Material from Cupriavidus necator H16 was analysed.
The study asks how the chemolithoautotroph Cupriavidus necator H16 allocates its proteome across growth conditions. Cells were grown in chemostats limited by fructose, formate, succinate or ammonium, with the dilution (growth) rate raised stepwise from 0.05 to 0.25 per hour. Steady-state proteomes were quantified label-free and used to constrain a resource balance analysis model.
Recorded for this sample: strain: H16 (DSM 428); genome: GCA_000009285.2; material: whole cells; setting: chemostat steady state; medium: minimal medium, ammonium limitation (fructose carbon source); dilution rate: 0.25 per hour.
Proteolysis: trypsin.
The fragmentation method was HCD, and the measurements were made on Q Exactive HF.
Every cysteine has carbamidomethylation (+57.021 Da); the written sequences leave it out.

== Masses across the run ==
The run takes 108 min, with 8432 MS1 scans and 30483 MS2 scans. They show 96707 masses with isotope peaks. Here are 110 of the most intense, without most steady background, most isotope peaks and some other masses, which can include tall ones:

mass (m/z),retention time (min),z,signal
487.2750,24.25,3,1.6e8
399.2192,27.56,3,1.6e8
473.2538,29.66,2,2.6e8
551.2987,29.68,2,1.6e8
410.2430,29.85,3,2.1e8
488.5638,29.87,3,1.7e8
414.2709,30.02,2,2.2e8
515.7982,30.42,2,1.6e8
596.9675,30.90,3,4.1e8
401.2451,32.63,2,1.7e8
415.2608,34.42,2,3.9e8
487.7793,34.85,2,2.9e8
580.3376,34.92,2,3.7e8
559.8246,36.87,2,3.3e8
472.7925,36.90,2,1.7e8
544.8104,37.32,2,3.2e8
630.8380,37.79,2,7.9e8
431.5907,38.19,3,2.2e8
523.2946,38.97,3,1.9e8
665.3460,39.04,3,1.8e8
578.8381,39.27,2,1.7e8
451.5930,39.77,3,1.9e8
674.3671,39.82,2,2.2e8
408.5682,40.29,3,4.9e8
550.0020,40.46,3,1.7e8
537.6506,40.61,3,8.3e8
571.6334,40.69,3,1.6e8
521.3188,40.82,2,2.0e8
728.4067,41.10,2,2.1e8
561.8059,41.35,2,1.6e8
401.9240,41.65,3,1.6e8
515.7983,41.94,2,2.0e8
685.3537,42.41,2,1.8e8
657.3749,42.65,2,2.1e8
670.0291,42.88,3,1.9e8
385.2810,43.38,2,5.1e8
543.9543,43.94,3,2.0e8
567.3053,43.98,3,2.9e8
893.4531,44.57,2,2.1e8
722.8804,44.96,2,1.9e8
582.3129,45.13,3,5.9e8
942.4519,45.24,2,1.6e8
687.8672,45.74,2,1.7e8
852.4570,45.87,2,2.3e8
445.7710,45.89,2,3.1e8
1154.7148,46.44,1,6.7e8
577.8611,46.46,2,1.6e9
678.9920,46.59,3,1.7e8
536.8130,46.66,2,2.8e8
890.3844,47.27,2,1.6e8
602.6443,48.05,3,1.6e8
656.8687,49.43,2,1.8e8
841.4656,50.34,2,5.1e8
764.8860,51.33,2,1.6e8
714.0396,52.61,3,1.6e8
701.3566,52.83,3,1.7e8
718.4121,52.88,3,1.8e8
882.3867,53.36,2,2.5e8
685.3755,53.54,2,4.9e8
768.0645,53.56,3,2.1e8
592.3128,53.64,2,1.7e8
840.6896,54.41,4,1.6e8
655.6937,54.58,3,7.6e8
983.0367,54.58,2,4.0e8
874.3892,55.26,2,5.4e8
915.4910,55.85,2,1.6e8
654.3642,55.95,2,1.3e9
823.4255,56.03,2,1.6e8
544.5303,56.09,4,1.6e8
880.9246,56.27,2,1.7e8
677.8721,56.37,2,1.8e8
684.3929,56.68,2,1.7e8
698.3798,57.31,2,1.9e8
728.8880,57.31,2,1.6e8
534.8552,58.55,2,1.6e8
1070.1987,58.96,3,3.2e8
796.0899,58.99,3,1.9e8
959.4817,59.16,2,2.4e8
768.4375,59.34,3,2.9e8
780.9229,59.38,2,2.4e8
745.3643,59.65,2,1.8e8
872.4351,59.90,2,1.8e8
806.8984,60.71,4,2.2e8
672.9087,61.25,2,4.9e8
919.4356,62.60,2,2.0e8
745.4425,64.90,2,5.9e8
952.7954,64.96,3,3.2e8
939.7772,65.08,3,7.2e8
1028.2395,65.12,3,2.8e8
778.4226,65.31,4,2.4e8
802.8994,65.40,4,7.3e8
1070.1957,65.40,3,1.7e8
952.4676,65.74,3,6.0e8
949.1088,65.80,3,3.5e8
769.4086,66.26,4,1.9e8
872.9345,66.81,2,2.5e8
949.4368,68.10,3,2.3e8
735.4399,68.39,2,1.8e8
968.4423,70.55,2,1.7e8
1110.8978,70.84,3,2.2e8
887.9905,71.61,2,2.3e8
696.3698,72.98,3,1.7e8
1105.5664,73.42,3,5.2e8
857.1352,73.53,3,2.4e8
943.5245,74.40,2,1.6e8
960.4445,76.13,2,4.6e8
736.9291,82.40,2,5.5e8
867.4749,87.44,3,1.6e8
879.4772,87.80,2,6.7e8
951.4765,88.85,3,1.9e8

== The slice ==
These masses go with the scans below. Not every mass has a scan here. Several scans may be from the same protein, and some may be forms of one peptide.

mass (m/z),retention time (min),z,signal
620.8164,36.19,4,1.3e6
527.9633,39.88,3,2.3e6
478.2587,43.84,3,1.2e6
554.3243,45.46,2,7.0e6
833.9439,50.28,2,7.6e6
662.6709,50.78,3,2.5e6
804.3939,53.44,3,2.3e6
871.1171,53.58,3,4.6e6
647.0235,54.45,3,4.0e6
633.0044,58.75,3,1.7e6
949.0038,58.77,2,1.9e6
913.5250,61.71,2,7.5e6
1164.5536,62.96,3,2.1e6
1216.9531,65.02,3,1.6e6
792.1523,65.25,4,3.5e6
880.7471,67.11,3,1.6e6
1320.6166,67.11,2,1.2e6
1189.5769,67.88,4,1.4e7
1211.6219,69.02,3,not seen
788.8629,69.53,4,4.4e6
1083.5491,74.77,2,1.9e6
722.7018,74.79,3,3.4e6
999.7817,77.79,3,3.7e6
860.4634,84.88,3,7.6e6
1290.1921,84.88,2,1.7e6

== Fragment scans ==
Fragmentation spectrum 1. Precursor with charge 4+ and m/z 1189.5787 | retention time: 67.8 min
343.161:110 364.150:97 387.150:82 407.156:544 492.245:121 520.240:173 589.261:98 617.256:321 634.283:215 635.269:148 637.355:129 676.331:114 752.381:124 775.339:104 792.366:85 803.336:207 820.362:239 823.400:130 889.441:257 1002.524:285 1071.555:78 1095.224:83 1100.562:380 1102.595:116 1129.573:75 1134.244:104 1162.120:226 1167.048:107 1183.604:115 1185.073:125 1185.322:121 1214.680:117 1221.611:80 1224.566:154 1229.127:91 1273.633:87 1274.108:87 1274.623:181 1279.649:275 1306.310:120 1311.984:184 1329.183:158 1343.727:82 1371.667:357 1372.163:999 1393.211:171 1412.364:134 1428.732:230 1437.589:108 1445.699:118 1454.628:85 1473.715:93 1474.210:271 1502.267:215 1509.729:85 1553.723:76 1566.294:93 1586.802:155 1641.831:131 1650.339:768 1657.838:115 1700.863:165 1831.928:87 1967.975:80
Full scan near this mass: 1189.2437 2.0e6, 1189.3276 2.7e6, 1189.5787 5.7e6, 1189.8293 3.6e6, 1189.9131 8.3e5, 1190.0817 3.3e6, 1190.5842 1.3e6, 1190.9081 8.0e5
Best candidate: YQDLNWN(deam)GVDFTPAQFAQVTSIDREAWQQELVLHDELFTK selected as M+2, high
From: Phosphoenolpyruvate carboxykinase [GTP] (pepck, Q0K5F4)
Annotation: 637.355 = y5, 752.381 = y6, 889.441 = y7, 1002.524 = y8, 1214.680 = y10, 1343.727 = y11, 1071.555 = y17++, 1229.127 = y20++, 1279.649 = y21++, 1329.183 = y22++, 1393.211 = y23++, 1428.732 = y24++, 1502.267 = y25++, 1566.294 = y26++, 1650.339 = y28++, 1100.562 = y28+++, 1700.863 = y29++, 1134.244 = y29+++, 1221.611 = y31+++, 1273.633 = y33+++, 1311.984 = y34+++, 407.156 = b3, 520.240 = b4, 634.283 = b5, 820.362 = b6, 1454.628 = b12, 1967.975 = y16-H2O, 1641.831 = y28-NH3++, 617.256 = b5-NH3, 803.336 = b6-NH3, 1437.589 = b12-NH3, 492.245 = a4, 792.366 = a6, 343.161 = internal-DLN, 364.150 = internal-DFT, 387.150 = internal-N(deam)GVD

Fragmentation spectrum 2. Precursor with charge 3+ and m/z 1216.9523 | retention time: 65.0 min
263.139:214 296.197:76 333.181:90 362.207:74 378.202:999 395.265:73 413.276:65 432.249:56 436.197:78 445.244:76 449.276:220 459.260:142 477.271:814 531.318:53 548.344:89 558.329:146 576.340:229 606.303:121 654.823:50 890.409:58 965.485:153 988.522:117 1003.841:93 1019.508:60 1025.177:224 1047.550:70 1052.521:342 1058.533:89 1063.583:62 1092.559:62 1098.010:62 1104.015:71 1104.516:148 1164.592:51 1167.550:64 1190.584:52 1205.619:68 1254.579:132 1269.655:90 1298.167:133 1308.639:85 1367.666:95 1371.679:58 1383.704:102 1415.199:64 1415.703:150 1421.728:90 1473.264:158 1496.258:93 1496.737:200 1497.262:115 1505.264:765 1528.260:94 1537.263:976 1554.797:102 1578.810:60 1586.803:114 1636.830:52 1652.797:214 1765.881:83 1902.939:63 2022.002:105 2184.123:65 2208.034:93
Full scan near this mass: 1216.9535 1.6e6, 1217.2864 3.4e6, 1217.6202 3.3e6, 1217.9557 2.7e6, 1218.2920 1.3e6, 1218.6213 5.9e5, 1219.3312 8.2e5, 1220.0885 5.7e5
Best candidate: TLYVVPFSM(ox)GPLGSPIAHIGVELSDSPYVAVNM(ox)R, very high
From: Phosphoenolpyruvate carboxykinase [GTP] (pepck, Q0K5F4)
Annotation: 436.197 = y3, 606.303 = y5, 965.485 = y8, 1052.521 = y9, 1167.550 = y10, 1254.579 = y11, 1367.666 = y12, 1652.797 = y15, 1765.881 = y16, 1902.939 = y17, 2184.123 = y20, 1092.559 = y20++, 1164.592 = y22++, 1269.655 = y24++, 1298.167 = y25++, 1371.679 = y26++, 1415.199 = y27++, 1537.263 = y29++, 1586.803 = y30++, 378.202 = b3, 477.271 = b4, 576.340 = b5, 988.522 = y9-CH4SO, 1505.264 = y29-CH4SO++, 1528.260 = y29-H2O++, 1554.797 = y30-CH4SO++, 459.260 = b4-H2O, 558.329 = b5-H2O, 1047.550 = b10-CH4SO, 1190.584 = b11-H2O, 449.276 = a4, 548.344 = a5, 263.139 = internal-YV, 296.197 = internal-VVP, 362.207 = internal-YVV, 1415.703 = y27++ 13C

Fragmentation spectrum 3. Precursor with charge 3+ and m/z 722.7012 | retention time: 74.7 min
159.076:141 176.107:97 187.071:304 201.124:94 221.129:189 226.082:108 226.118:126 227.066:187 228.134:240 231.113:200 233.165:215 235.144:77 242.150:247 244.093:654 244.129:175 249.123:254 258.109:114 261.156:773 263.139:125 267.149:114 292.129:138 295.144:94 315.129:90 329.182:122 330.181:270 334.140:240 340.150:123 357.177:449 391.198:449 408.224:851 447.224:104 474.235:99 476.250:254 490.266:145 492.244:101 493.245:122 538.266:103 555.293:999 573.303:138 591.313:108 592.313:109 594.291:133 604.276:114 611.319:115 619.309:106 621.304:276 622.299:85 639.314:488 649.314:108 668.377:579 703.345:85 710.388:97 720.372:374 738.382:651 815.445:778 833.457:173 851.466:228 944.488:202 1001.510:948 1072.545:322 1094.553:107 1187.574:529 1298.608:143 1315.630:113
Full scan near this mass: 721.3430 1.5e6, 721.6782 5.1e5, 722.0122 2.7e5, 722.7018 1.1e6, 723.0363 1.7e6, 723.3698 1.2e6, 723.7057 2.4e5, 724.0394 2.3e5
Best candidate: FTVQYVIQDAGEFLFFNK, very high
From: Protein HflK (hflC2, Q0K969)
Annotation: 261.156 = y2, 408.224 = y3, 555.293 = y4, 668.377 = y5, 815.445 = y6, 944.488 = y7, 1001.510 = y8, 1072.545 = y9, 1187.574 = y10, 594.291 = y10++, 1315.630 = y11, 249.123 = b2, 476.250 = b4, 639.314 = b5, 738.382 = b6, 851.466 = b7, 1094.553 = b9, 244.129 = y2-NH3, 391.198 = y3-NH3, 538.266 = y4-NH3, 1298.608 = y11-NH3, 649.314 = y11-H2O++, 231.113 = b2-H2O, 330.181 = b3-H2O, 621.304 = b5-H2O, 720.372 = b6-H2O, 833.457 = b7-H2O, 221.129 = a2, 611.319 = a5, 710.388 = a6, 159.076 = internal-DA-CO, 187.071 = internal-DA, 201.124 = internal-TV, 228.134 = internal-VQ, 235.144 = internal-YV-CO, 242.150 = internal-IQ, 244.093 = internal-QD, 258.109 = internal-AGE, 263.139 = internal-YV, 267.149 = internal-FF-CO, 292.129 = internal-QY, 295.144 = internal-FF, 315.129 = internal-QDA, 329.182 = internal-TVQ, 334.140 = internal-GEF, 357.177 = internal-IQD, 447.224 = internal-GEFL, 490.266 = internal-VQYV, 492.244 = internal-TVQY

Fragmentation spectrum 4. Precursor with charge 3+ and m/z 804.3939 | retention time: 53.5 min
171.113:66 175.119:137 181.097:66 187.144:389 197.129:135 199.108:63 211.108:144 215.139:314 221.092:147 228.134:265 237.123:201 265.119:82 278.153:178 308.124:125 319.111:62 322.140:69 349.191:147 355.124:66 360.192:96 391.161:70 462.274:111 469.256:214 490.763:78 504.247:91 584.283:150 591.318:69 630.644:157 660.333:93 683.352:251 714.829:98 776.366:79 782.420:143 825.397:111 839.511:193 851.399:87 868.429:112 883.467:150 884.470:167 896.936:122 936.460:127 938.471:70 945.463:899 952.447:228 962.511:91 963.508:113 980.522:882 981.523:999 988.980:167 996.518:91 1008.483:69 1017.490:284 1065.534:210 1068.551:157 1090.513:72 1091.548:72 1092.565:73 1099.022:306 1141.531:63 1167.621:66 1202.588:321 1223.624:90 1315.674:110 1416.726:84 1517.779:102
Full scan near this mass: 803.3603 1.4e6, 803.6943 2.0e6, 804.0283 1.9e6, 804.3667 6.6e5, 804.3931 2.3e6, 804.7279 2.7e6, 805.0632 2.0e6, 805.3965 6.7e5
Best candidate: LTYGSPGSMTTLHLTMEELAMK, very high
From: UPF0065 protein in gbd 5'region (Q44018)
Annotation: 278.153 = y2, 349.191 = y3, 462.274 = y4, 591.318 = y5, 851.399 = y7, 952.447 = y8, 1065.534 = y9, 1202.588 = y10, 1315.674 = y11, 1416.726 = y12, 1517.779 = y13, 868.429 = y15++, 896.936 = y16++, 945.463 = y17++, 988.980 = y18++, 1017.490 = y19++, 1099.022 = y20++, 215.139 = b2, 936.460 = y17-H2O++, 1008.483 = y19-H2O++, 1090.513 = y20-NH3++, 197.129 = b2-H2O, 360.192 = b3-H2O, 504.247 = b5-H2O, 187.144 = a2, 221.092 = internal-YG, 237.123 = internal-TY-CO, 265.119 = internal-TY, 308.124 = internal-YGS, 322.140 = internal-TYG

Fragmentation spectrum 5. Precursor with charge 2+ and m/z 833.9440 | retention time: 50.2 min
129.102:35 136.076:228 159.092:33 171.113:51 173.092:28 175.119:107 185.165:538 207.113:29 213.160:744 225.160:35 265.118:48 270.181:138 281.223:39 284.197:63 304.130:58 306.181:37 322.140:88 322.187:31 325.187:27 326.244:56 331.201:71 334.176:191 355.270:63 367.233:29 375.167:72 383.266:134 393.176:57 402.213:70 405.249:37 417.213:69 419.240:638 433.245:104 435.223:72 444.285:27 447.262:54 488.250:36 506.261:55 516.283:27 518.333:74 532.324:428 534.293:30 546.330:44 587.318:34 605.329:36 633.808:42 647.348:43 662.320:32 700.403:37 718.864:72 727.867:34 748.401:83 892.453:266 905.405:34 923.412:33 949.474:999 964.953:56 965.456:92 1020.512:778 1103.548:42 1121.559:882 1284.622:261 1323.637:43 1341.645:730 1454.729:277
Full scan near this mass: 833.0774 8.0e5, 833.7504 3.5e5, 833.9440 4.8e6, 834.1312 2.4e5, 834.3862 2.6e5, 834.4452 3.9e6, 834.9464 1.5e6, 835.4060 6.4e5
Best candidate: LVIGYTAGGSTDIPFR, very high
From: UPF0065 protein in gbd 5'region (Q44018)
Annotation: 175.119 = y1, 322.187 = y2, 419.240 = y3, 532.324 = y4, 647.348 = y5, 748.401 = y6, 892.453 = y8, 949.474 = y9, 1020.512 = y10, 1121.559 = y11, 1284.622 = y12, 1341.645 = y13, 1454.729 = y14, 727.867 = y14++, 213.160 = b2, 326.244 = b3, 383.266 = b4, 546.330 = b5, 402.213 = y3-NH3, 1103.548 = y11-H2O, 633.808 = y12-H2O++, 1323.637 = y13-H2O, 662.320 = y13-H2O++, 718.864 = y14-H2O++, 700.403 = b7-H2O, 185.165 = a2, 355.270 = a4, 518.333 = a5, 171.113 = internal-IG, 173.092 = internal-TA, 265.118 = internal-YT, 270.181 = internal-VIG, 304.130 = internal-GYT-H2O, 322.140 = internal-GYT, 334.176 = internal-IGY, 393.176 = internal-GYTA, 433.245 = internal-VIGY, 435.223 = internal-IGYT, 136.076 = imm. Y

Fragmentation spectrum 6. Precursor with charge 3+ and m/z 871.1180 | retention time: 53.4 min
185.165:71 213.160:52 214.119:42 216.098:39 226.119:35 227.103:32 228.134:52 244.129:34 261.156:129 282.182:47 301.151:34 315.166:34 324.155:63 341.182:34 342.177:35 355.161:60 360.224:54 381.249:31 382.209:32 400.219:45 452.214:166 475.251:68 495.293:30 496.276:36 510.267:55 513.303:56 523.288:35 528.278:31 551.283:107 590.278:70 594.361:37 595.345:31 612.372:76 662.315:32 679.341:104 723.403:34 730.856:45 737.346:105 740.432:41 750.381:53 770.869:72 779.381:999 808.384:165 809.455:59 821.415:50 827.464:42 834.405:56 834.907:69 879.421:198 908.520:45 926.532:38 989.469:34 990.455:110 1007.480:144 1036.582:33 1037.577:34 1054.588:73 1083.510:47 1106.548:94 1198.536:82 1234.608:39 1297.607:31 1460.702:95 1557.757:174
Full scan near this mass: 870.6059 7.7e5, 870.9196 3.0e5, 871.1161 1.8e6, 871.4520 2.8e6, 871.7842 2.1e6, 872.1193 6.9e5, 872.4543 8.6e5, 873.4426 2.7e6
Best candidate: VLSVNVQSVQPPEQVQAAFDDVNK, moderate or VISVNVQSVQPPEQVQAAFDDVNK, very low
The sequence fits with Ile and with Leu.
From: Protein HflK (hflC2, Q0K969)
Annotation for the leading candidate: 261.156 = y2, 360.224 = y3, 475.251 = y4, 590.278 = y5, 737.346 = y6, 808.384 = y7, 879.421 = y8, 1007.480 = y9, 1106.548 = y10, 1234.608 = y11, 1460.702 = y13, 730.856 = y13++, 1557.757 = y14, 779.381 = y14++, 213.160 = b2, 513.303 = b5, 612.372 = b6, 740.432 = b7, 827.464 = b8, 926.532 = b9, 1054.588 = b10, 244.129 = y2-NH3, 989.469 = y9-H2O, 990.455 = y9-NH3, 770.869 = y14-NH3++, 834.405 = y15-H2O++, 282.182 = b3-H2O, 381.249 = b4-H2O, 495.293 = b5-H2O, 496.276 = b5-NH3, 594.361 = b6-H2O, 595.345 = b6-NH3, 723.403 = b7-NH3, 809.455 = b8-H2O, 908.520 = b9-H2O, 1036.582 = b10-H2O, 185.165 = a2, 214.119 = internal-VN, 216.098 = internal-QS, 226.119 = internal-QP, 227.103 = internal-PE, 228.134 = internal-VQ, 301.151 = internal-SVN, 315.166 = internal-VQS, 324.155 = internal-PPE, 342.177 = internal-NVQ, 355.161 = internal-PEQ, 400.219 = internal-SVNV, 452.214 = internal-QPPE, 551.283 = internal-PPEQV, 679.341 = internal-PPEQVQ, 834.907 = y15-H2O++ 13C, 1037.577 = b10-H2O 13C

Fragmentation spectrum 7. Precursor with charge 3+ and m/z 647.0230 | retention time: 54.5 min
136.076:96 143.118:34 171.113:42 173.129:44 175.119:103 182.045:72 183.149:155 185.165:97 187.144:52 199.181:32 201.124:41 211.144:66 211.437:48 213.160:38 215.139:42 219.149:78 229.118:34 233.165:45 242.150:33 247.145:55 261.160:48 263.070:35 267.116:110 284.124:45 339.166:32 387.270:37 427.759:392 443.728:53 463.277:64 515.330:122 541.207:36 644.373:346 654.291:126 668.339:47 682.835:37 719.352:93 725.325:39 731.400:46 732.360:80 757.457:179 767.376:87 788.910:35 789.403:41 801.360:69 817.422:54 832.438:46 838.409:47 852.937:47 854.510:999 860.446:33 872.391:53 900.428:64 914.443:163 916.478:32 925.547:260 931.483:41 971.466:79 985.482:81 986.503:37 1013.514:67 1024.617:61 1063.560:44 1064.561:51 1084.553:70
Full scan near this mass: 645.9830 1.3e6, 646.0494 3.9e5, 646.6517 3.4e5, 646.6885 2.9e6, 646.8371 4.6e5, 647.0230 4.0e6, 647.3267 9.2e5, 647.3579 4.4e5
Best candidate: unidentified

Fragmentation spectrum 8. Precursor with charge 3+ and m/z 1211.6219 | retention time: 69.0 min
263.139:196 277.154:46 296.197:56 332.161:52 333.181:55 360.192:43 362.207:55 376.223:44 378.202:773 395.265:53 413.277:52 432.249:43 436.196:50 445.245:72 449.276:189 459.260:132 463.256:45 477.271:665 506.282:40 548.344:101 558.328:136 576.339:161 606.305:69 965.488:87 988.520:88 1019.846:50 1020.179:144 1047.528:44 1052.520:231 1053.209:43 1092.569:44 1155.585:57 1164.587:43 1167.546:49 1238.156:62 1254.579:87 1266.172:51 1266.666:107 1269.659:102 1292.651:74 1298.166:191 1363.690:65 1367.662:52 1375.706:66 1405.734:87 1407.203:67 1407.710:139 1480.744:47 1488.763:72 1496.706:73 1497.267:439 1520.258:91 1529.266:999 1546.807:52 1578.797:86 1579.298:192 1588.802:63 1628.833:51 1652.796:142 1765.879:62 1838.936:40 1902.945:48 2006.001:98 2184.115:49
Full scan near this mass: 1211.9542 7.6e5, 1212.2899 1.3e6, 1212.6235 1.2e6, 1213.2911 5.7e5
Against scan 2, this peptide measures about 15.99 Da lighter. Shared peaks include scan 2's y15, y16, y17, y20, y20++, y22++, y24++ and y25++. Moved by the same mass, divided by the ion's charge: scan 2's y26++ to 1363.690, y27++ to 1407.203, y29++ to 1529.266, y30++ to 1578.797.
Best candidate: TLYVVPFSMGPLGSPIAHIGVELSDSPYVAVNM(ox)R, very high
From: Phosphoenolpyruvate carboxykinase [GTP] (pepck, Q0K5F4)
Annotation: 436.196 = y3, 606.305 = y5, 965.488 = y8, 1052.520 = y9, 1167.546 = y10, 1254.579 = y11, 1367.662 = y12, 1496.706 = y13, 1652.796 = y15, 1765.879 = y16, 1902.945 = y17, 2184.115 = y20, 1092.569 = y20++, 1164.587 = y22++, 1269.659 = y24++, 1298.166 = y25++, 1363.690 = y26++, 1407.203 = y27++, 1480.744 = y28++, 1529.266 = y29++, 1578.797 = y30++, 378.202 = b3, 477.271 = b4, 576.339 = b5, 1546.807 = b15, 988.520 = y9-CH4SO, 1588.802 = y15-CH4SO, 1838.936 = y17-CH4SO, 1155.585 = y22-H2O++, 1266.172 = y25-CH4SO++, 1497.267 = y29-CH4SO++, 1520.258 = y29-H2O++, 360.192 = b3-H2O, 459.260 = b4-H2O, 558.328 = b5-H2O, 449.276 = a4, 548.344 = a5, 263.139 = internal-YV, 277.154 = internal-LY, 296.197 = internal-VVP, 332.161 = internal-PFS, 362.207 = internal-YVV, 376.223 = internal-LYV, 1266.666 = y25-CH4SO++ 13C, 1407.710 = y27++ 13C, 1579.298 = y30++ 13C

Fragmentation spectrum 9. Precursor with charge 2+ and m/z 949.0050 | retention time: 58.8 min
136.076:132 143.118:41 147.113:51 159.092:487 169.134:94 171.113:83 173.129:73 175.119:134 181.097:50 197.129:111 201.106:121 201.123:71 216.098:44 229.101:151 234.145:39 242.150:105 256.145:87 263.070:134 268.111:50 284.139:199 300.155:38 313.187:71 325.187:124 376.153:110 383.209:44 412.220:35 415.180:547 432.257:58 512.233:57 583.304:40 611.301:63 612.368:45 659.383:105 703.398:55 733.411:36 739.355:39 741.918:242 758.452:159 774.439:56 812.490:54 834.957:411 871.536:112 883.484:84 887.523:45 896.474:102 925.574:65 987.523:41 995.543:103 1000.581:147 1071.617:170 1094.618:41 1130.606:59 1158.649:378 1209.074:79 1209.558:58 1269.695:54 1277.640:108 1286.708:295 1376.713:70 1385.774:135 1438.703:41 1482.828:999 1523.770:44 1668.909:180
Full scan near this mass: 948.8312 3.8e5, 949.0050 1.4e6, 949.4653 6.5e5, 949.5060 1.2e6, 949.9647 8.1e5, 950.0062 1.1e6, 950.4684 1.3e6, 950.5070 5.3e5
Best candidate: MPWPVQSAEIVNLSAVR, very high
From: Protein HflK (hflC2, Q0K969)
Annotation: 175.119 = y1, 432.257 = y4, 659.383 = y6, 758.452 = y7, 871.536 = y8, 1000.581 = y9, 1071.617 = y10, 1158.649 = y11, 1286.708 = y12, 1385.774 = y13, 1482.828 = y14, 741.918 = y14++, 1668.909 = y15, 834.957 = y15++, 883.484 = y16++, 229.101 = b2, 415.180 = b3, 512.233 = b4, 611.301 = b5, 739.355 = b6, 733.411 = y14-NH3++, 201.106 = a2, 583.304 = a5, 143.118 = internal-AV-CO, 169.134 = internal-PV-CO, 171.113 = internal-AV, 173.129 = internal-LS-CO, 197.129 = internal-PV, 201.123 = internal-LS, 216.098 = internal-QS, 256.145 = internal-PW-CO, 284.139 = internal-PW, 325.187 = internal-PVQ, 383.209 = internal-WPV, 412.220 = internal-PVQS, 159.092 = imm. W

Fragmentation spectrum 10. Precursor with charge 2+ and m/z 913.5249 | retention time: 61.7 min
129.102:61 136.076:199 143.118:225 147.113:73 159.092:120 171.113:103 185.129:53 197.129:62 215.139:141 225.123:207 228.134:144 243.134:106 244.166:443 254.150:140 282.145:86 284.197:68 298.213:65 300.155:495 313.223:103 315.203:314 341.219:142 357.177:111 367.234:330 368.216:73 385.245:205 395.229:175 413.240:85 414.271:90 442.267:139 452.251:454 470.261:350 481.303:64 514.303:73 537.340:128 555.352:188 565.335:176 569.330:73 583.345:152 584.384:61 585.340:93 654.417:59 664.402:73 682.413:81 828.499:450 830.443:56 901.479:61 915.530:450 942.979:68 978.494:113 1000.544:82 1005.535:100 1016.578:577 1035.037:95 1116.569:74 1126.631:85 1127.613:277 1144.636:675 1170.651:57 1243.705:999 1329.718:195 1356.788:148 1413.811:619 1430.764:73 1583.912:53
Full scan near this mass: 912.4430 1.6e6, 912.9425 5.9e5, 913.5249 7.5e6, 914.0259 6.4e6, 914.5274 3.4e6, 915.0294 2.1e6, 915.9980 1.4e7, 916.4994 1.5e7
Best candidate: ELGIGIVQTSPFGLVAPK, very high
From: UPF0065 protein in gbd 5'region (Q44018)
Annotation: 147.113 = y1, 244.166 = y2, 315.203 = y3, 414.271 = y4, 828.499 = y8, 915.530 = y9, 1016.578 = y10, 1144.636 = y11, 1243.705 = y12, 1356.788 = y13, 1413.811 = y14, 1583.912 = y16, 243.134 = b2, 300.155 = b3, 413.240 = b4, 470.261 = b5, 583.345 = b6, 682.413 = b7, 129.102 = y1-H2O, 1126.631 = y11-H2O, 1127.613 = y11-NH3, 225.123 = b2-H2O, 282.145 = b3-H2O, 395.229 = b4-H2O, 452.251 = b5-H2O, 565.335 = b6-H2O, 664.402 = b7-H2O, 215.139 = a2, 385.245 = a4, 442.267 = a5, 555.352 = a6, 654.417 = a7, 143.118 = internal-LG-CO, 171.113 = internal-LG, 228.134 = internal-VQ, 284.197 = internal-LGI, 341.219 = internal-IVQ, 514.303 = internal-PFGLV, 585.340 = internal-PFGLVA

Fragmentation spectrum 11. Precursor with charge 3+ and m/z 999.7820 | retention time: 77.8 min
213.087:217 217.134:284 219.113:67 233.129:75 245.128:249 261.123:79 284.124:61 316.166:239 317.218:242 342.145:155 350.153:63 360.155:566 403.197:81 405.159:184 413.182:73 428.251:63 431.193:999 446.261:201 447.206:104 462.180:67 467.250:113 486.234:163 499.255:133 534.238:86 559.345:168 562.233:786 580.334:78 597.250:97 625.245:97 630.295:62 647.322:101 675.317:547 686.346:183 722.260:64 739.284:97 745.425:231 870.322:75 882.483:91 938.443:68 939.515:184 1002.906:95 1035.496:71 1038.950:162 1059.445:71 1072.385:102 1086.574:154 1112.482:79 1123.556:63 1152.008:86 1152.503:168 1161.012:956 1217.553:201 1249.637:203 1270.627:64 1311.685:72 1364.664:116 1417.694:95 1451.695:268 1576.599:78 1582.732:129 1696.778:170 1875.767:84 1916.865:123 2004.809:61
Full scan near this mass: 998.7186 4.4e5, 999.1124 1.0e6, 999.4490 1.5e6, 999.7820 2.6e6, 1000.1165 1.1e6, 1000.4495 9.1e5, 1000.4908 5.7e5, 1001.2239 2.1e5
Best candidate: DPFAMLPFCGYNMSDYFGHWLELGK selected as M+2, very high
From: Phosphoenolpyruvate carboxykinase [GTP] (pepck, Q0K5F4)
Annotation: 317.218 = y3, 446.261 = y4, 559.345 = y5, 745.425 = y6, 882.483 = y7, 1086.574 = y9, 1249.637 = y10, 1364.664 = y11, 1451.695 = y12, 1582.732 = y13, 1696.778 = y14, 1916.865 = y16, 1038.950 = y17++, 1112.482 = y18++, 1161.012 = y19++, 1217.553 = y20++, 213.087 = b2, 360.155 = b3, 431.193 = b4, 562.233 = b5, 675.317 = b6, 428.251 = y4-H2O, 1152.008 = y19-H2O++, 1152.503 = y19-NH3++, 342.145 = b3-H2O, 413.182 = b4-H2O, 403.197 = a4, 534.238 = a5, 647.322 = a6, 217.134 = internal-PF-CO, 219.113 = internal-FA, 245.128 = internal-PF, 316.166 = internal-PFA, 350.153 = internal-FAM, 405.159 = internal-PFC, 447.206 = internal-PFAM, 462.180 = internal-PFCG, 625.245 = internal-PFCGY, 739.284 = internal-PFCGYN

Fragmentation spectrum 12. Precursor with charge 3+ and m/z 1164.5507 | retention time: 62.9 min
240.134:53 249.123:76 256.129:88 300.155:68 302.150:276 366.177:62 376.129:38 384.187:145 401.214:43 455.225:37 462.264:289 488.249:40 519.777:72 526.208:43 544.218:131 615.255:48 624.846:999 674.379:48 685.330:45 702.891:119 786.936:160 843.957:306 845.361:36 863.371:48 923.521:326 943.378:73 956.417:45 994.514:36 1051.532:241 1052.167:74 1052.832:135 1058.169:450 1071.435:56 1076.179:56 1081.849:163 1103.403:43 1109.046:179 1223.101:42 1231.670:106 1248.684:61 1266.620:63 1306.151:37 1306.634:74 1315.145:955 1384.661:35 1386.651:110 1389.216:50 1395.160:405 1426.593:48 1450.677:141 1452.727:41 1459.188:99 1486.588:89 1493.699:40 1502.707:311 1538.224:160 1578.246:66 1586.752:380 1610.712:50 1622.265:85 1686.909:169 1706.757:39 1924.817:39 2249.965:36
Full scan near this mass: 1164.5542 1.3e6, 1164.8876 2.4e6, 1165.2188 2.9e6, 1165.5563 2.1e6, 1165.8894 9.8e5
Best candidate: FTAPASQCPSIDDNWDNPAGVPIDAFIFGGRR, very high
From: Phosphoenolpyruvate carboxykinase [GTP] (pepck, Q0K5F4)
Annotation: 923.521 = y8, 462.264 = y8++, 519.777 = y9++, 1248.684 = y11, 624.846 = y11++, 674.379 = y12++, 702.891 = y13++, 786.936 = y15++, 1686.909 = y16, 843.957 = y16++, 994.514 = y18++, 1051.532 = y19++, 1109.046 = y20++, 1223.101 = y22++, 1266.620 = y23++, 1315.145 = y24++, 1395.160 = y25++, 1459.188 = y26++, 1502.707 = y27++, 1538.224 = y28++, 1586.752 = y29++, 1058.169 = y29+++, 1622.265 = y30++, 1081.849 = y30+++, 249.123 = b2, 488.249 = b5, 863.371 = b8, 1306.634 = y24-NH3++, 1386.651 = y25-NH3++, 1450.677 = y26-NH3++, 1493.699 = y27-H2O++, 1578.246 = y29-NH3++, 302.150 = b3-H2O, 685.330 = b7-H2O, 845.361 = b8-H2O, 240.134 = internal-APA, 256.129 = internal-PAS, 300.155 = internal-IDA, 376.129 = internal-SQC, 384.187 = internal-PASQ, 544.218 = internal-PASQC

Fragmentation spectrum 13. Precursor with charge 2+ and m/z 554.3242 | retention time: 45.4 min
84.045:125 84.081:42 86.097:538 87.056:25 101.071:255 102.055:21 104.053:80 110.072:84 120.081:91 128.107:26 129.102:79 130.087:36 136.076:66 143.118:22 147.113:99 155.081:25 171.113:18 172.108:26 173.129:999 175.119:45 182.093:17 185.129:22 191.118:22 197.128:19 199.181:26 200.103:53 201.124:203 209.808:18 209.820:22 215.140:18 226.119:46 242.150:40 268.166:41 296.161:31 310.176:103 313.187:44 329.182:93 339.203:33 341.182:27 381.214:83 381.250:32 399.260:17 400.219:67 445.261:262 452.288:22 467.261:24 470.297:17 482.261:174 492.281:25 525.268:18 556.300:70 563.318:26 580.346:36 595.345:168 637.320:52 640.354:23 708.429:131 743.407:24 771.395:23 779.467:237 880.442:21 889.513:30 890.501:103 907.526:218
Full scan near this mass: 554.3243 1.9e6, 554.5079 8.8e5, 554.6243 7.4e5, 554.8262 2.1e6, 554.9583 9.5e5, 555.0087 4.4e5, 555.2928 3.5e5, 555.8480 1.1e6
Best candidate: SIQAILTAYK, very high
From: Protein HflK (hflC2, Q0K969)
Annotation: 147.113 = y1, 310.176 = y2, 381.214 = y3, 482.261 = y4, 595.345 = y5, 708.429 = y6, 779.467 = y7, 907.526 = y8, 201.124 = b2, 329.182 = b3, 400.219 = b4, 129.102 = y1-H2O, 130.087 = y1-NH3, 889.513 = y8-H2O, 890.501 = y8-NH3, 445.261 = y8-H2O++, 173.129 = a2, 172.108 = internal-QA-CO, 185.129 = internal-AI, 197.128 = internal-LT-H2O, 200.103 = internal-QA, 215.140 = internal-LT, 242.150 = internal-IQ, 313.187 = internal-IQA, 399.260 = internal-AILT, 84.045 = imm. Q-NH3, 84.081 = imm. K-NH3, 86.097 = imm. L/I, 101.071 = imm. Q, 136.076 = imm. Y

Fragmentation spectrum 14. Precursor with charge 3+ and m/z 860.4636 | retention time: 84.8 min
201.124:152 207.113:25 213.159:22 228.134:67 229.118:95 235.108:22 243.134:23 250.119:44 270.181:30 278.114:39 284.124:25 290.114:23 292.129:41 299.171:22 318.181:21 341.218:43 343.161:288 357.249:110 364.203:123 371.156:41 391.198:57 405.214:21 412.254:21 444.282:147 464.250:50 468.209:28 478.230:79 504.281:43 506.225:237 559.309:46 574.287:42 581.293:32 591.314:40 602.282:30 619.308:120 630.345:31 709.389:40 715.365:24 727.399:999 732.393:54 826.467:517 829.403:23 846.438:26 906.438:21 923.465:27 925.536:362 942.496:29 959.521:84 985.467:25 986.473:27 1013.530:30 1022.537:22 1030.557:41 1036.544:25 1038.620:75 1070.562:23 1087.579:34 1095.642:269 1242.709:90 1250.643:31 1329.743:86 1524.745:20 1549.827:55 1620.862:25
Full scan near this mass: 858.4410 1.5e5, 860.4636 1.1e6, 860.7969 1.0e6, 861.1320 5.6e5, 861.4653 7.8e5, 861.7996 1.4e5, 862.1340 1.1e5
Best candidate: DLNYIINLAGYSFGLVVPADSPIK, very high
From: UPF0065 protein in gbd 5'region (Q44018)
Annotation: 357.249 = y3, 444.282 = y4, 559.309 = y5, 630.345 = y6, 727.399 = y7, 364.203 = y7++, 826.467 = y8, 925.536 = y9, 1038.620 = y10, 1095.642 = y11, 1242.709 = y12, 1329.743 = y13, 1549.827 = y15, 1620.862 = y16, 229.118 = b2, 343.161 = b3, 506.225 = b4, 619.308 = b5, 732.393 = b6, 846.438 = b7, 959.521 = b8, 1030.557 = b9, 1087.579 = b10, 1250.643 = b11, 709.389 = y7-H2O, 602.282 = b5-NH3, 715.365 = b6-NH3, 829.403 = b7-NH3, 942.496 = b8-NH3, 1013.530 = b9-NH3, 1070.562 = b10-NH3, 1524.745 = b14-NH3, 201.124 = a2, 478.230 = a4, 591.314 = a5, 207.113 = internal-SF-CO, 213.159 = internal-LV, 228.134 = internal-LN, 235.108 = internal-SF, 250.119 = internal-NY-CO, 270.181 = internal-GLV, 278.114 = internal-NY, 284.124 = internal-PAD, 292.129 = internal-AGY, 299.171 = internal-NLA, 318.181 = internal-FGL, 341.218 = internal-IIN, 371.156 = internal-PADS, 391.198 = internal-LNY, 405.214 = internal-LAGY, 412.254 = internal-INLA, 468.209 = internal-PADSP, 504.281 = internal-LNYI, 581.293 = internal-PADSPI

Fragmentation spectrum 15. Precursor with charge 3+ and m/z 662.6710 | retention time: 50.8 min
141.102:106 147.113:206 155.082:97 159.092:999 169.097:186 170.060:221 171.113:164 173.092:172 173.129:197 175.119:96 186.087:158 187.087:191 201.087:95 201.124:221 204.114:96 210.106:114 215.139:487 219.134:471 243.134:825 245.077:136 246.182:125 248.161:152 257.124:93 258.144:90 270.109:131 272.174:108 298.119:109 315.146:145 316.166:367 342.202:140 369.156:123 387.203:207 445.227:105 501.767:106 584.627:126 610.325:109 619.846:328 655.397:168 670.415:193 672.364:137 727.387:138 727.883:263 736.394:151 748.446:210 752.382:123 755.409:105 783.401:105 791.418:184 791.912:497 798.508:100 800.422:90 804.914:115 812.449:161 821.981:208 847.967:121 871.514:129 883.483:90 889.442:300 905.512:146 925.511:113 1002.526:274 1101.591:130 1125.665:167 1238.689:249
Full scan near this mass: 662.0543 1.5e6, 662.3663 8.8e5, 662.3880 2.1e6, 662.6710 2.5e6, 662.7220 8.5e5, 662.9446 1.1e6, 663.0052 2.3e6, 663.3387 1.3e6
Best candidate: EAWQQELVLHDELFTK, very high
From: Phosphoenolpyruvate carboxykinase [GTP] (pepck, Q0K5F4)
Annotation: 147.113 = y1, 248.161 = y2, 752.382 = y6, 889.442 = y7, 445.227 = y7++, 1002.526 = y8, 501.767 = y8++, 1101.591 = y9, 672.364 = y11++, 736.394 = y12++, 800.422 = y13++, 201.087 = b2, 727.387 = y12-H2O++, 727.883 = y12-NH3++, 791.418 = y13-H2O++, 791.912 = y13-NH3++, 369.156 = b3-H2O, 173.092 = a2, 342.202 = internal-ELV, 159.092 = imm. W

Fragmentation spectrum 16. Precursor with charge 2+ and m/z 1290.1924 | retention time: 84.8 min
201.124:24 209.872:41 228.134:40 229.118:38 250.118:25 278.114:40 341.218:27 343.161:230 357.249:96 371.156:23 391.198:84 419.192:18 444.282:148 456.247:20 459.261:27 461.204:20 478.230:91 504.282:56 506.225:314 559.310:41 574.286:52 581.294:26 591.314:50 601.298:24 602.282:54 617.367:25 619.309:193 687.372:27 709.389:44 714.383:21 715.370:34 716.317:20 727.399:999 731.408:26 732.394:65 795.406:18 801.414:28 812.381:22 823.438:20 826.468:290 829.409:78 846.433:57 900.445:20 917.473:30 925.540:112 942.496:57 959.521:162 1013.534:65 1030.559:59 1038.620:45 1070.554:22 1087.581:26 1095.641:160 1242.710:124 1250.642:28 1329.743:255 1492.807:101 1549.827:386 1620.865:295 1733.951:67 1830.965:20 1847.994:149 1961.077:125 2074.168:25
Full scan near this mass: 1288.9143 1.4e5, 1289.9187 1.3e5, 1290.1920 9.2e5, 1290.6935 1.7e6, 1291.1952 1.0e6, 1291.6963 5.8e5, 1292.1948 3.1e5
Same neutral mass as scan 14, at another charge and at about the same time. The peaks in common include scan 14's y8, y9, y10, y11, y12, y13, y15 and y16.
Best candidate: DLNYIINLAGYSFGLVVPADSPIK, very high
From: UPF0065 protein in gbd 5'region (Q44018)
Annotation: 357.249 = y3, 444.282 = y4, 559.310 = y5, 727.399 = y7, 826.468 = y8, 925.540 = y9, 1038.620 = y10, 1095.641 = y11, 1242.710 = y12, 1329.743 = y13, 1492.807 = y14, 1549.827 = y15, 1620.865 = y16, 1733.951 = y17, 1847.994 = y18, 1961.077 = y19, 2074.168 = y20, 229.118 = b2, 343.161 = b3, 506.225 = b4, 619.309 = b5, 732.394 = b6, 846.433 = b7, 959.521 = b8, 1030.559 = b9, 1087.581 = b10, 1250.642 = b11, 709.389 = y7-H2O, 1830.965 = y18-NH3, 601.298 = b5-H2O, 602.282 = b5-NH3, 714.383 = b6-H2O, 715.370 = b6-NH3, 829.409 = b7-NH3, 942.496 = b8-NH3, 1013.534 = b9-NH3, 1070.554 = b10-NH3, 201.124 = a2, 478.230 = a4, 591.314 = a5, 228.134 = internal-LN, 250.118 = internal-NY-CO, 278.114 = internal-NY, 341.218 = internal-IIN, 371.156 = internal-PADS, 391.198 = internal-LNY, 504.282 = internal-LNYI, 581.294 = internal-PADSPI

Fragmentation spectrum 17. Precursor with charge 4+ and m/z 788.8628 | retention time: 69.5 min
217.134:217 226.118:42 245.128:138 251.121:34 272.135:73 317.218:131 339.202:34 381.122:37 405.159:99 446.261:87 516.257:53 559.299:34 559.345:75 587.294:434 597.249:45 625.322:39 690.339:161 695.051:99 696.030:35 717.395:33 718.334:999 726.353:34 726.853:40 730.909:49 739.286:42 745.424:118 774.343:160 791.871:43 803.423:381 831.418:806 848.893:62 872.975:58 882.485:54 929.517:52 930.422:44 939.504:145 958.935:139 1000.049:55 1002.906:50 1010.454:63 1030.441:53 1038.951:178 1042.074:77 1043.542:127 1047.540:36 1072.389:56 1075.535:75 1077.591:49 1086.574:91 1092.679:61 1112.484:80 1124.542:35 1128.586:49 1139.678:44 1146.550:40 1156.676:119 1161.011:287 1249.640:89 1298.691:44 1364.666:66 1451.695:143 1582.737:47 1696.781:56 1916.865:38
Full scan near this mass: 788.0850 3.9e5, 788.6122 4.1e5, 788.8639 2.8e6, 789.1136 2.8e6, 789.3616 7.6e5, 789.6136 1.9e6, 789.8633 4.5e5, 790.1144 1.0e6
Best candidate: RDPFAMLPFCGYNMSDYFGHWLELGK selected as M+1, very high
From: Phosphoenolpyruvate carboxykinase [GTP] (pepck, Q0K5F4)
Annotation: 317.218 = y3, 446.261 = y4, 559.345 = y5, 745.424 = y6, 882.485 = y7, 939.504 = y8, 1086.574 = y9, 1249.640 = y10, 625.322 = y10++, 1364.666 = y11, 1451.695 = y12, 726.353 = y12++, 1582.737 = y13, 791.871 = y13++, 1696.781 = y14, 848.893 = y14++, 930.422 = y15++, 1916.865 = y16, 958.935 = y16++, 1038.951 = y17++, 1112.484 = y18++, 1161.011 = y19++, 774.343 = y19+++, 272.135 = b2, 516.257 = b4, 587.294 = b5, 718.334 = b6, 831.418 = b7, 1075.535 = b9, 1030.441 = y17-NH3++, 559.299 = a5, 690.339 = a6, 803.423 = a7, 1047.540 = a9, 217.134 = internal-PF-CO, 245.128 = internal-PF, 381.122 = internal-CGY, 405.159 = internal-PFC, 739.286 = internal-PFCGYN, 726.853 = y12++ 13C

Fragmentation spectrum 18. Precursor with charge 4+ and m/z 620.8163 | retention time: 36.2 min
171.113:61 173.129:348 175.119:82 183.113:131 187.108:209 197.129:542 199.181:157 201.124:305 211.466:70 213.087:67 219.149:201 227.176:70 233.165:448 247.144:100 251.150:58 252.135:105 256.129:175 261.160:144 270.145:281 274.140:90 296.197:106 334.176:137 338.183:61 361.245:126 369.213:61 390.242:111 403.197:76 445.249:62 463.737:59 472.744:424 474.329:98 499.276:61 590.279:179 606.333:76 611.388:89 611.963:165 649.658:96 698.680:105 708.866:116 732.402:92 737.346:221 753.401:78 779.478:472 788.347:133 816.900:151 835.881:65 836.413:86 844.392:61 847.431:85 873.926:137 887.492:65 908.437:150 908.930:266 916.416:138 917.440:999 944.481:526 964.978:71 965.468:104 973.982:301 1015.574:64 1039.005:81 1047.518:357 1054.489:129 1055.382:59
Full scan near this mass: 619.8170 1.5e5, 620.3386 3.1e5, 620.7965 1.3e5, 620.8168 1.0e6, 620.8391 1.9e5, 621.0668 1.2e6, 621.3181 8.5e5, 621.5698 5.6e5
Best candidate: not identified

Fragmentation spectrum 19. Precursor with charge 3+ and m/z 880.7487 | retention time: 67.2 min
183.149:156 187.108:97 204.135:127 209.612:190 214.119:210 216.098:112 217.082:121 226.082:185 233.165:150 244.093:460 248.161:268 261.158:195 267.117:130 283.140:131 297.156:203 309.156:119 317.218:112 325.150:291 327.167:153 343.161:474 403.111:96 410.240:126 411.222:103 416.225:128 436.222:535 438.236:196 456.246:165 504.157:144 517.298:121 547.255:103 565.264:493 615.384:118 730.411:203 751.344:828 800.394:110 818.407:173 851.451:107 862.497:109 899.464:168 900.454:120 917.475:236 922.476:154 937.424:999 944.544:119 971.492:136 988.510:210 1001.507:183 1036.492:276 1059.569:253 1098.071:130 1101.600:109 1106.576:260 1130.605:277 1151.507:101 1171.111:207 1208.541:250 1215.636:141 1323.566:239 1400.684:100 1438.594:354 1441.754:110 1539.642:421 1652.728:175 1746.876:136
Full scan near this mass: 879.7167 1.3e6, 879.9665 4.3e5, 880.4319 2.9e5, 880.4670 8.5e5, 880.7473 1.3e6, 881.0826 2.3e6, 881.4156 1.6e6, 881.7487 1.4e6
Best candidate: ENVIFTNVALTDDGDVWWEGMTK, very high
From: Phosphoenolpyruvate carboxykinase [GTP] (pepck, Q0K5F4)
Annotation: 248.161 = y2, 436.222 = y4, 565.264 = y5, 751.344 = y6, 937.424 = y7, 1036.492 = y8, 1208.541 = y10, 1323.566 = y11, 1438.594 = y12, 1539.642 = y13, 1652.728 = y14, 244.093 = b2, 343.161 = b3, 456.246 = b4, 818.407 = b7, 917.475 = b8, 988.510 = b9, 1101.600 = b10, 209.612 = y4-H2O++, 547.255 = y5-H2O, 226.082 = b2-H2O, 325.150 = b3-H2O, 438.236 = b4-H2O, 800.394 = b7-H2O, 899.464 = b8-H2O, 900.454 = b8-NH3, 971.492 = b9-NH3, 216.098 = a2, 214.119 = internal-NV, 217.082 = internal-TD, 233.165 = internal-IF-CO, 261.158 = internal-IF, 403.111 = internal-DDGD

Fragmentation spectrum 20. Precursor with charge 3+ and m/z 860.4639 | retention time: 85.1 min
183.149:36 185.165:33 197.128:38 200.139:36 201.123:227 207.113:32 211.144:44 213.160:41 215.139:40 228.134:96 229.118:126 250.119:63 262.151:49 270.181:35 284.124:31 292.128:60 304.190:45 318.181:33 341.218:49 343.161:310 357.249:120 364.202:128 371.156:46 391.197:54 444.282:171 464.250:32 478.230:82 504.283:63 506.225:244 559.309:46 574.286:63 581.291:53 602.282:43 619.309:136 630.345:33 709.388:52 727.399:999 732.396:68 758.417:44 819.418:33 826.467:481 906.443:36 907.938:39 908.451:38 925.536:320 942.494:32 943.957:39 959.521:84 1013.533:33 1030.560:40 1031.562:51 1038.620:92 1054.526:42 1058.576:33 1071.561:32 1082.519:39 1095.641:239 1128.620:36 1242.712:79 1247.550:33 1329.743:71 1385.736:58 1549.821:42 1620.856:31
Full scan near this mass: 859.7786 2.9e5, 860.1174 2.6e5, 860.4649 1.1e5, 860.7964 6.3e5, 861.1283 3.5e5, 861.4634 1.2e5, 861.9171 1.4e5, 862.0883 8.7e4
Same neutral mass as scan 16, at another charge and at about the same time. Recurring here: scan 16's y8, y9, y10, y11, y12, y13, y15 and y16.
Best candidate: DLNYIINLAGYSFGLVVPADSPIK, very high
From: UPF0065 protein in gbd 5'region (Q44018)
Annotation: 357.249 = y3, 444.282 = y4, 559.309 = y5, 630.345 = y6, 727.399 = y7, 364.202 = y7++, 826.467 = y8, 925.536 = y9, 1038.620 = y10, 1095.641 = y11, 1242.712 = y12, 1329.743 = y13, 1549.821 = y15, 1620.856 = y16, 229.118 = b2, 343.161 = b3, 506.225 = b4, 619.309 = b5, 732.396 = b6, 959.521 = b8, 1030.560 = b9, 709.388 = y7-H2O, 602.282 = b5-NH3, 942.494 = b8-NH3, 1013.533 = b9-NH3, 201.123 = a2, 478.230 = a4, 183.149 = internal-PI-CO, 185.165 = internal-LV-CO, 197.128 = internal-VP, 200.139 = internal-LN-CO, 211.144 = internal-PI, 213.160 = internal-LV, 228.134 = internal-LN, 270.181 = internal-GLV, 284.124 = internal-PAD, 292.128 = internal-AGY, 318.181 = internal-FGL, 341.218 = internal-IIN, 371.156 = internal-PADS, 391.197 = internal-LNY, 504.283 = internal-LNYI, 581.291 = internal-PADSPI, 1031.562 = b9 13C

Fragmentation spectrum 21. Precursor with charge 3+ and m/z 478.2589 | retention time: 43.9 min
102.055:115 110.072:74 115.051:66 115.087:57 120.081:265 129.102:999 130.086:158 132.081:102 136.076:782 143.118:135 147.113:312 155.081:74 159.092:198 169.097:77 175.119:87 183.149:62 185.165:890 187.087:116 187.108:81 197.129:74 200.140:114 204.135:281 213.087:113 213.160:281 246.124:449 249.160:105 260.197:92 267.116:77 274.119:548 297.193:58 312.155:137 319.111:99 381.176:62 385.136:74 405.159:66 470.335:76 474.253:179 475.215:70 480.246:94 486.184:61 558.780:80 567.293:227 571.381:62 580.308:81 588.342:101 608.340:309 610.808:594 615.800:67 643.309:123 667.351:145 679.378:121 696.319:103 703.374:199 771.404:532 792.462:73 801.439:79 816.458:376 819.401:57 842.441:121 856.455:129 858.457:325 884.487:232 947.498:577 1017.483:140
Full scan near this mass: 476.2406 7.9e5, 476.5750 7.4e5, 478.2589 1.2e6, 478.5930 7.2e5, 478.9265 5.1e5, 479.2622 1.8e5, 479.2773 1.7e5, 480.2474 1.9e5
Best candidate: VLSWMIDRVEGK, very high
From: Phosphoenolpyruvate carboxykinase [GTP] (pepck, Q0K5F4)
Annotation: 147.113 = y1, 204.135 = y2, 588.342 = y5, 703.374 = y6, 816.458 = y7, 947.498 = y8, 474.253 = y8++, 567.293 = y9++, 610.808 = y10++, 667.351 = y11++, 213.160 = b2, 129.102 = y1-H2O, 130.086 = y1-NH3, 187.108 = y2-NH3, 558.780 = y9-NH3++, 185.165 = a2, 405.159 = internal-SWM, 102.055 = imm. E, 159.092 = imm. W

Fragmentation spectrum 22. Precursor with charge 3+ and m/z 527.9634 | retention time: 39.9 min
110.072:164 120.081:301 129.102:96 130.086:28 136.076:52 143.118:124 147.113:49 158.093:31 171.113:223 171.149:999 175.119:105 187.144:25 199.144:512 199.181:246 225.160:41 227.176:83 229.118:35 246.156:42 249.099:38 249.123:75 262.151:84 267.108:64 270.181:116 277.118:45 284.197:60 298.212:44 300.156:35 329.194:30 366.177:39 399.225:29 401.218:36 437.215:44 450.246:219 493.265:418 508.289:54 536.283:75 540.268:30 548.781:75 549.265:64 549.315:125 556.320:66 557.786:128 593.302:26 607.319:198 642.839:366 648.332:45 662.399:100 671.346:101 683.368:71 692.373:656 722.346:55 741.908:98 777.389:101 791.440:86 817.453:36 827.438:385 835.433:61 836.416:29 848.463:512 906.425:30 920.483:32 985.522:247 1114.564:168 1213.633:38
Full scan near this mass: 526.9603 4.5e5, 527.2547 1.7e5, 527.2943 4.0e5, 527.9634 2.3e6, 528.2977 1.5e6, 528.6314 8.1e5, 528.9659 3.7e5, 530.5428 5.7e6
Best candidate: VVVAVEHGEIVGFAR, very high
From: Acetyltransferase (H16_B0069, Q0K549)
Annotation: 175.119 = y1, 246.156 = y2, 450.246 = y4, 549.315 = y5, 662.399 = y6, 848.463 = y8, 985.522 = y9, 493.265 = y9++, 1114.564 = y10, 557.786 = y10++, 1213.633 = y11, 607.319 = y11++, 642.839 = y12++, 692.373 = y13++, 741.908 = y14++, 199.144 = b2, 298.212 = b3, 791.440 = b8, 920.483 = b9, 158.093 = y1-NH3, 548.781 = y10-H2O++, 683.368 = y13-H2O++, 171.149 = a2, 143.118 = internal-VA-CO, 171.113 = internal-VA, 229.118 = internal-VE, 249.099 = internal-EH-H2O, 267.108 = internal-EH, 270.181 = internal-VVA, 300.156 = internal-AVE, 366.177 = internal-VEH, 399.225 = internal-VAVE, 437.215 = internal-AVEH, 110.072 = imm. H, 120.081 = imm. F
Probably co-isolated: IIGVDLNPGR/2 at m/z 527.31, with 227.176 = b2, 284.197 = b3, 329.194 = y3, 556.320 = y5, 671.346 = y6, 827.438 = y8

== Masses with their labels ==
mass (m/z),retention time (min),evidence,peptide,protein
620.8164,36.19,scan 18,no label,-
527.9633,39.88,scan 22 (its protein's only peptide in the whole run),VVVAVEHGEIVGFAR,Acetyltransferase (Q0K549) (rests on one peptide)
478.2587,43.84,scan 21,VLSWMIDRVEGK,pepck
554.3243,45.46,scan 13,SIQAILTAYK,hflC2
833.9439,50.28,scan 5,LVIGYTAGGSTDIPFR,UPF0065 protein in gbd 5'region (Q44018)
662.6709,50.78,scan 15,EAWQQELVLHDELFTK,pepck
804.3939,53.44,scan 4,LTYGSPGSMTTLHLTMEELAMK,UPF0065 protein in gbd 5'region (Q44018)
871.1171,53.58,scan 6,VLSVNVQSVQPPEQVQAAFDDVNK (I or L uncertain),hflC2
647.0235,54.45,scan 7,no label,-
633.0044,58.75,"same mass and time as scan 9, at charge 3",MPWPVQSAEIVNLSAVR,hflC2
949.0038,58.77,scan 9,MPWPVQSAEIVNLSAVR,hflC2
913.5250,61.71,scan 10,ELGIGIVQTSPFGLVAPK,UPF0065 protein in gbd 5'region (Q44018)
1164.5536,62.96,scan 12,FTAPASQCPSIDDNWDNPAGVPIDAFIFGGRR,pepck
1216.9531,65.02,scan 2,TLYVVPFSM(ox)GPLGSPIAHIGVELSDSPYVAVNM(ox)R,pepck
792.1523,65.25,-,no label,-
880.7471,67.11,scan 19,ENVIFTNVALTDDGDVWWEGMTK,pepck
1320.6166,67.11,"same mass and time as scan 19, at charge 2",ENVIFTNVALTDDGDVWWEGMTK,pepck
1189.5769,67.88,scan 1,YQDLNWN(deam)GVDFTPAQFAQVTSIDREAWQQELVLHDELFTK selected as M+2,pepck
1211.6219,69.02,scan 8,TLYVVPFSMGPLGSPIAHIGVELSDSPYVAVNM(ox)R,pepck
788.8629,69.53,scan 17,RDPFAMLPFCGYNMSDYFGHWLELGK selected as M+1,pepck
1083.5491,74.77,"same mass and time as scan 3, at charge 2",FTVQYVIQDAGEFLFFNK,hflC2
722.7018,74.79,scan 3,FTVQYVIQDAGEFLFFNK,hflC2
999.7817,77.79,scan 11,DPFAMLPFCGYNMSDYFGHWLELGK selected as M+2,pepck
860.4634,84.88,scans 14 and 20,DLNYIINLAGYSFGLVVPADSPIK,UPF0065 protein in gbd 5'region (Q44018)
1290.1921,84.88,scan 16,DLNYIINLAGYSFGLVVPADSPIK,UPF0065 protein in gbd 5'region (Q44018)

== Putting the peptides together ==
- Scans 1, 2, 8, 11, 12, 15, 17, 19 and 21: 8 peptides of Phosphoenolpyruvate carboxykinase [GTP] (pepck, Q0K5F4). These scans cover residues 128-161, 344-366, 399-430, 470-495, 532-543 and 557-596 of its 618 residues.
- Scans 3, 6, 9 and 13: 4 peptides of Protein HflK (hflC2, Q0K969). These scans cover residues 158-174, 206-223, 268-277 and 282-305 of its 453 residues.
- Scans 4, 5, 10, 14, 16 and 20: 4 peptides of UPF0065 protein in gbd 5'region (Q44018). These scans cover residues 40-55, 119-142, 158-179 and 244-261 of its 327 residues.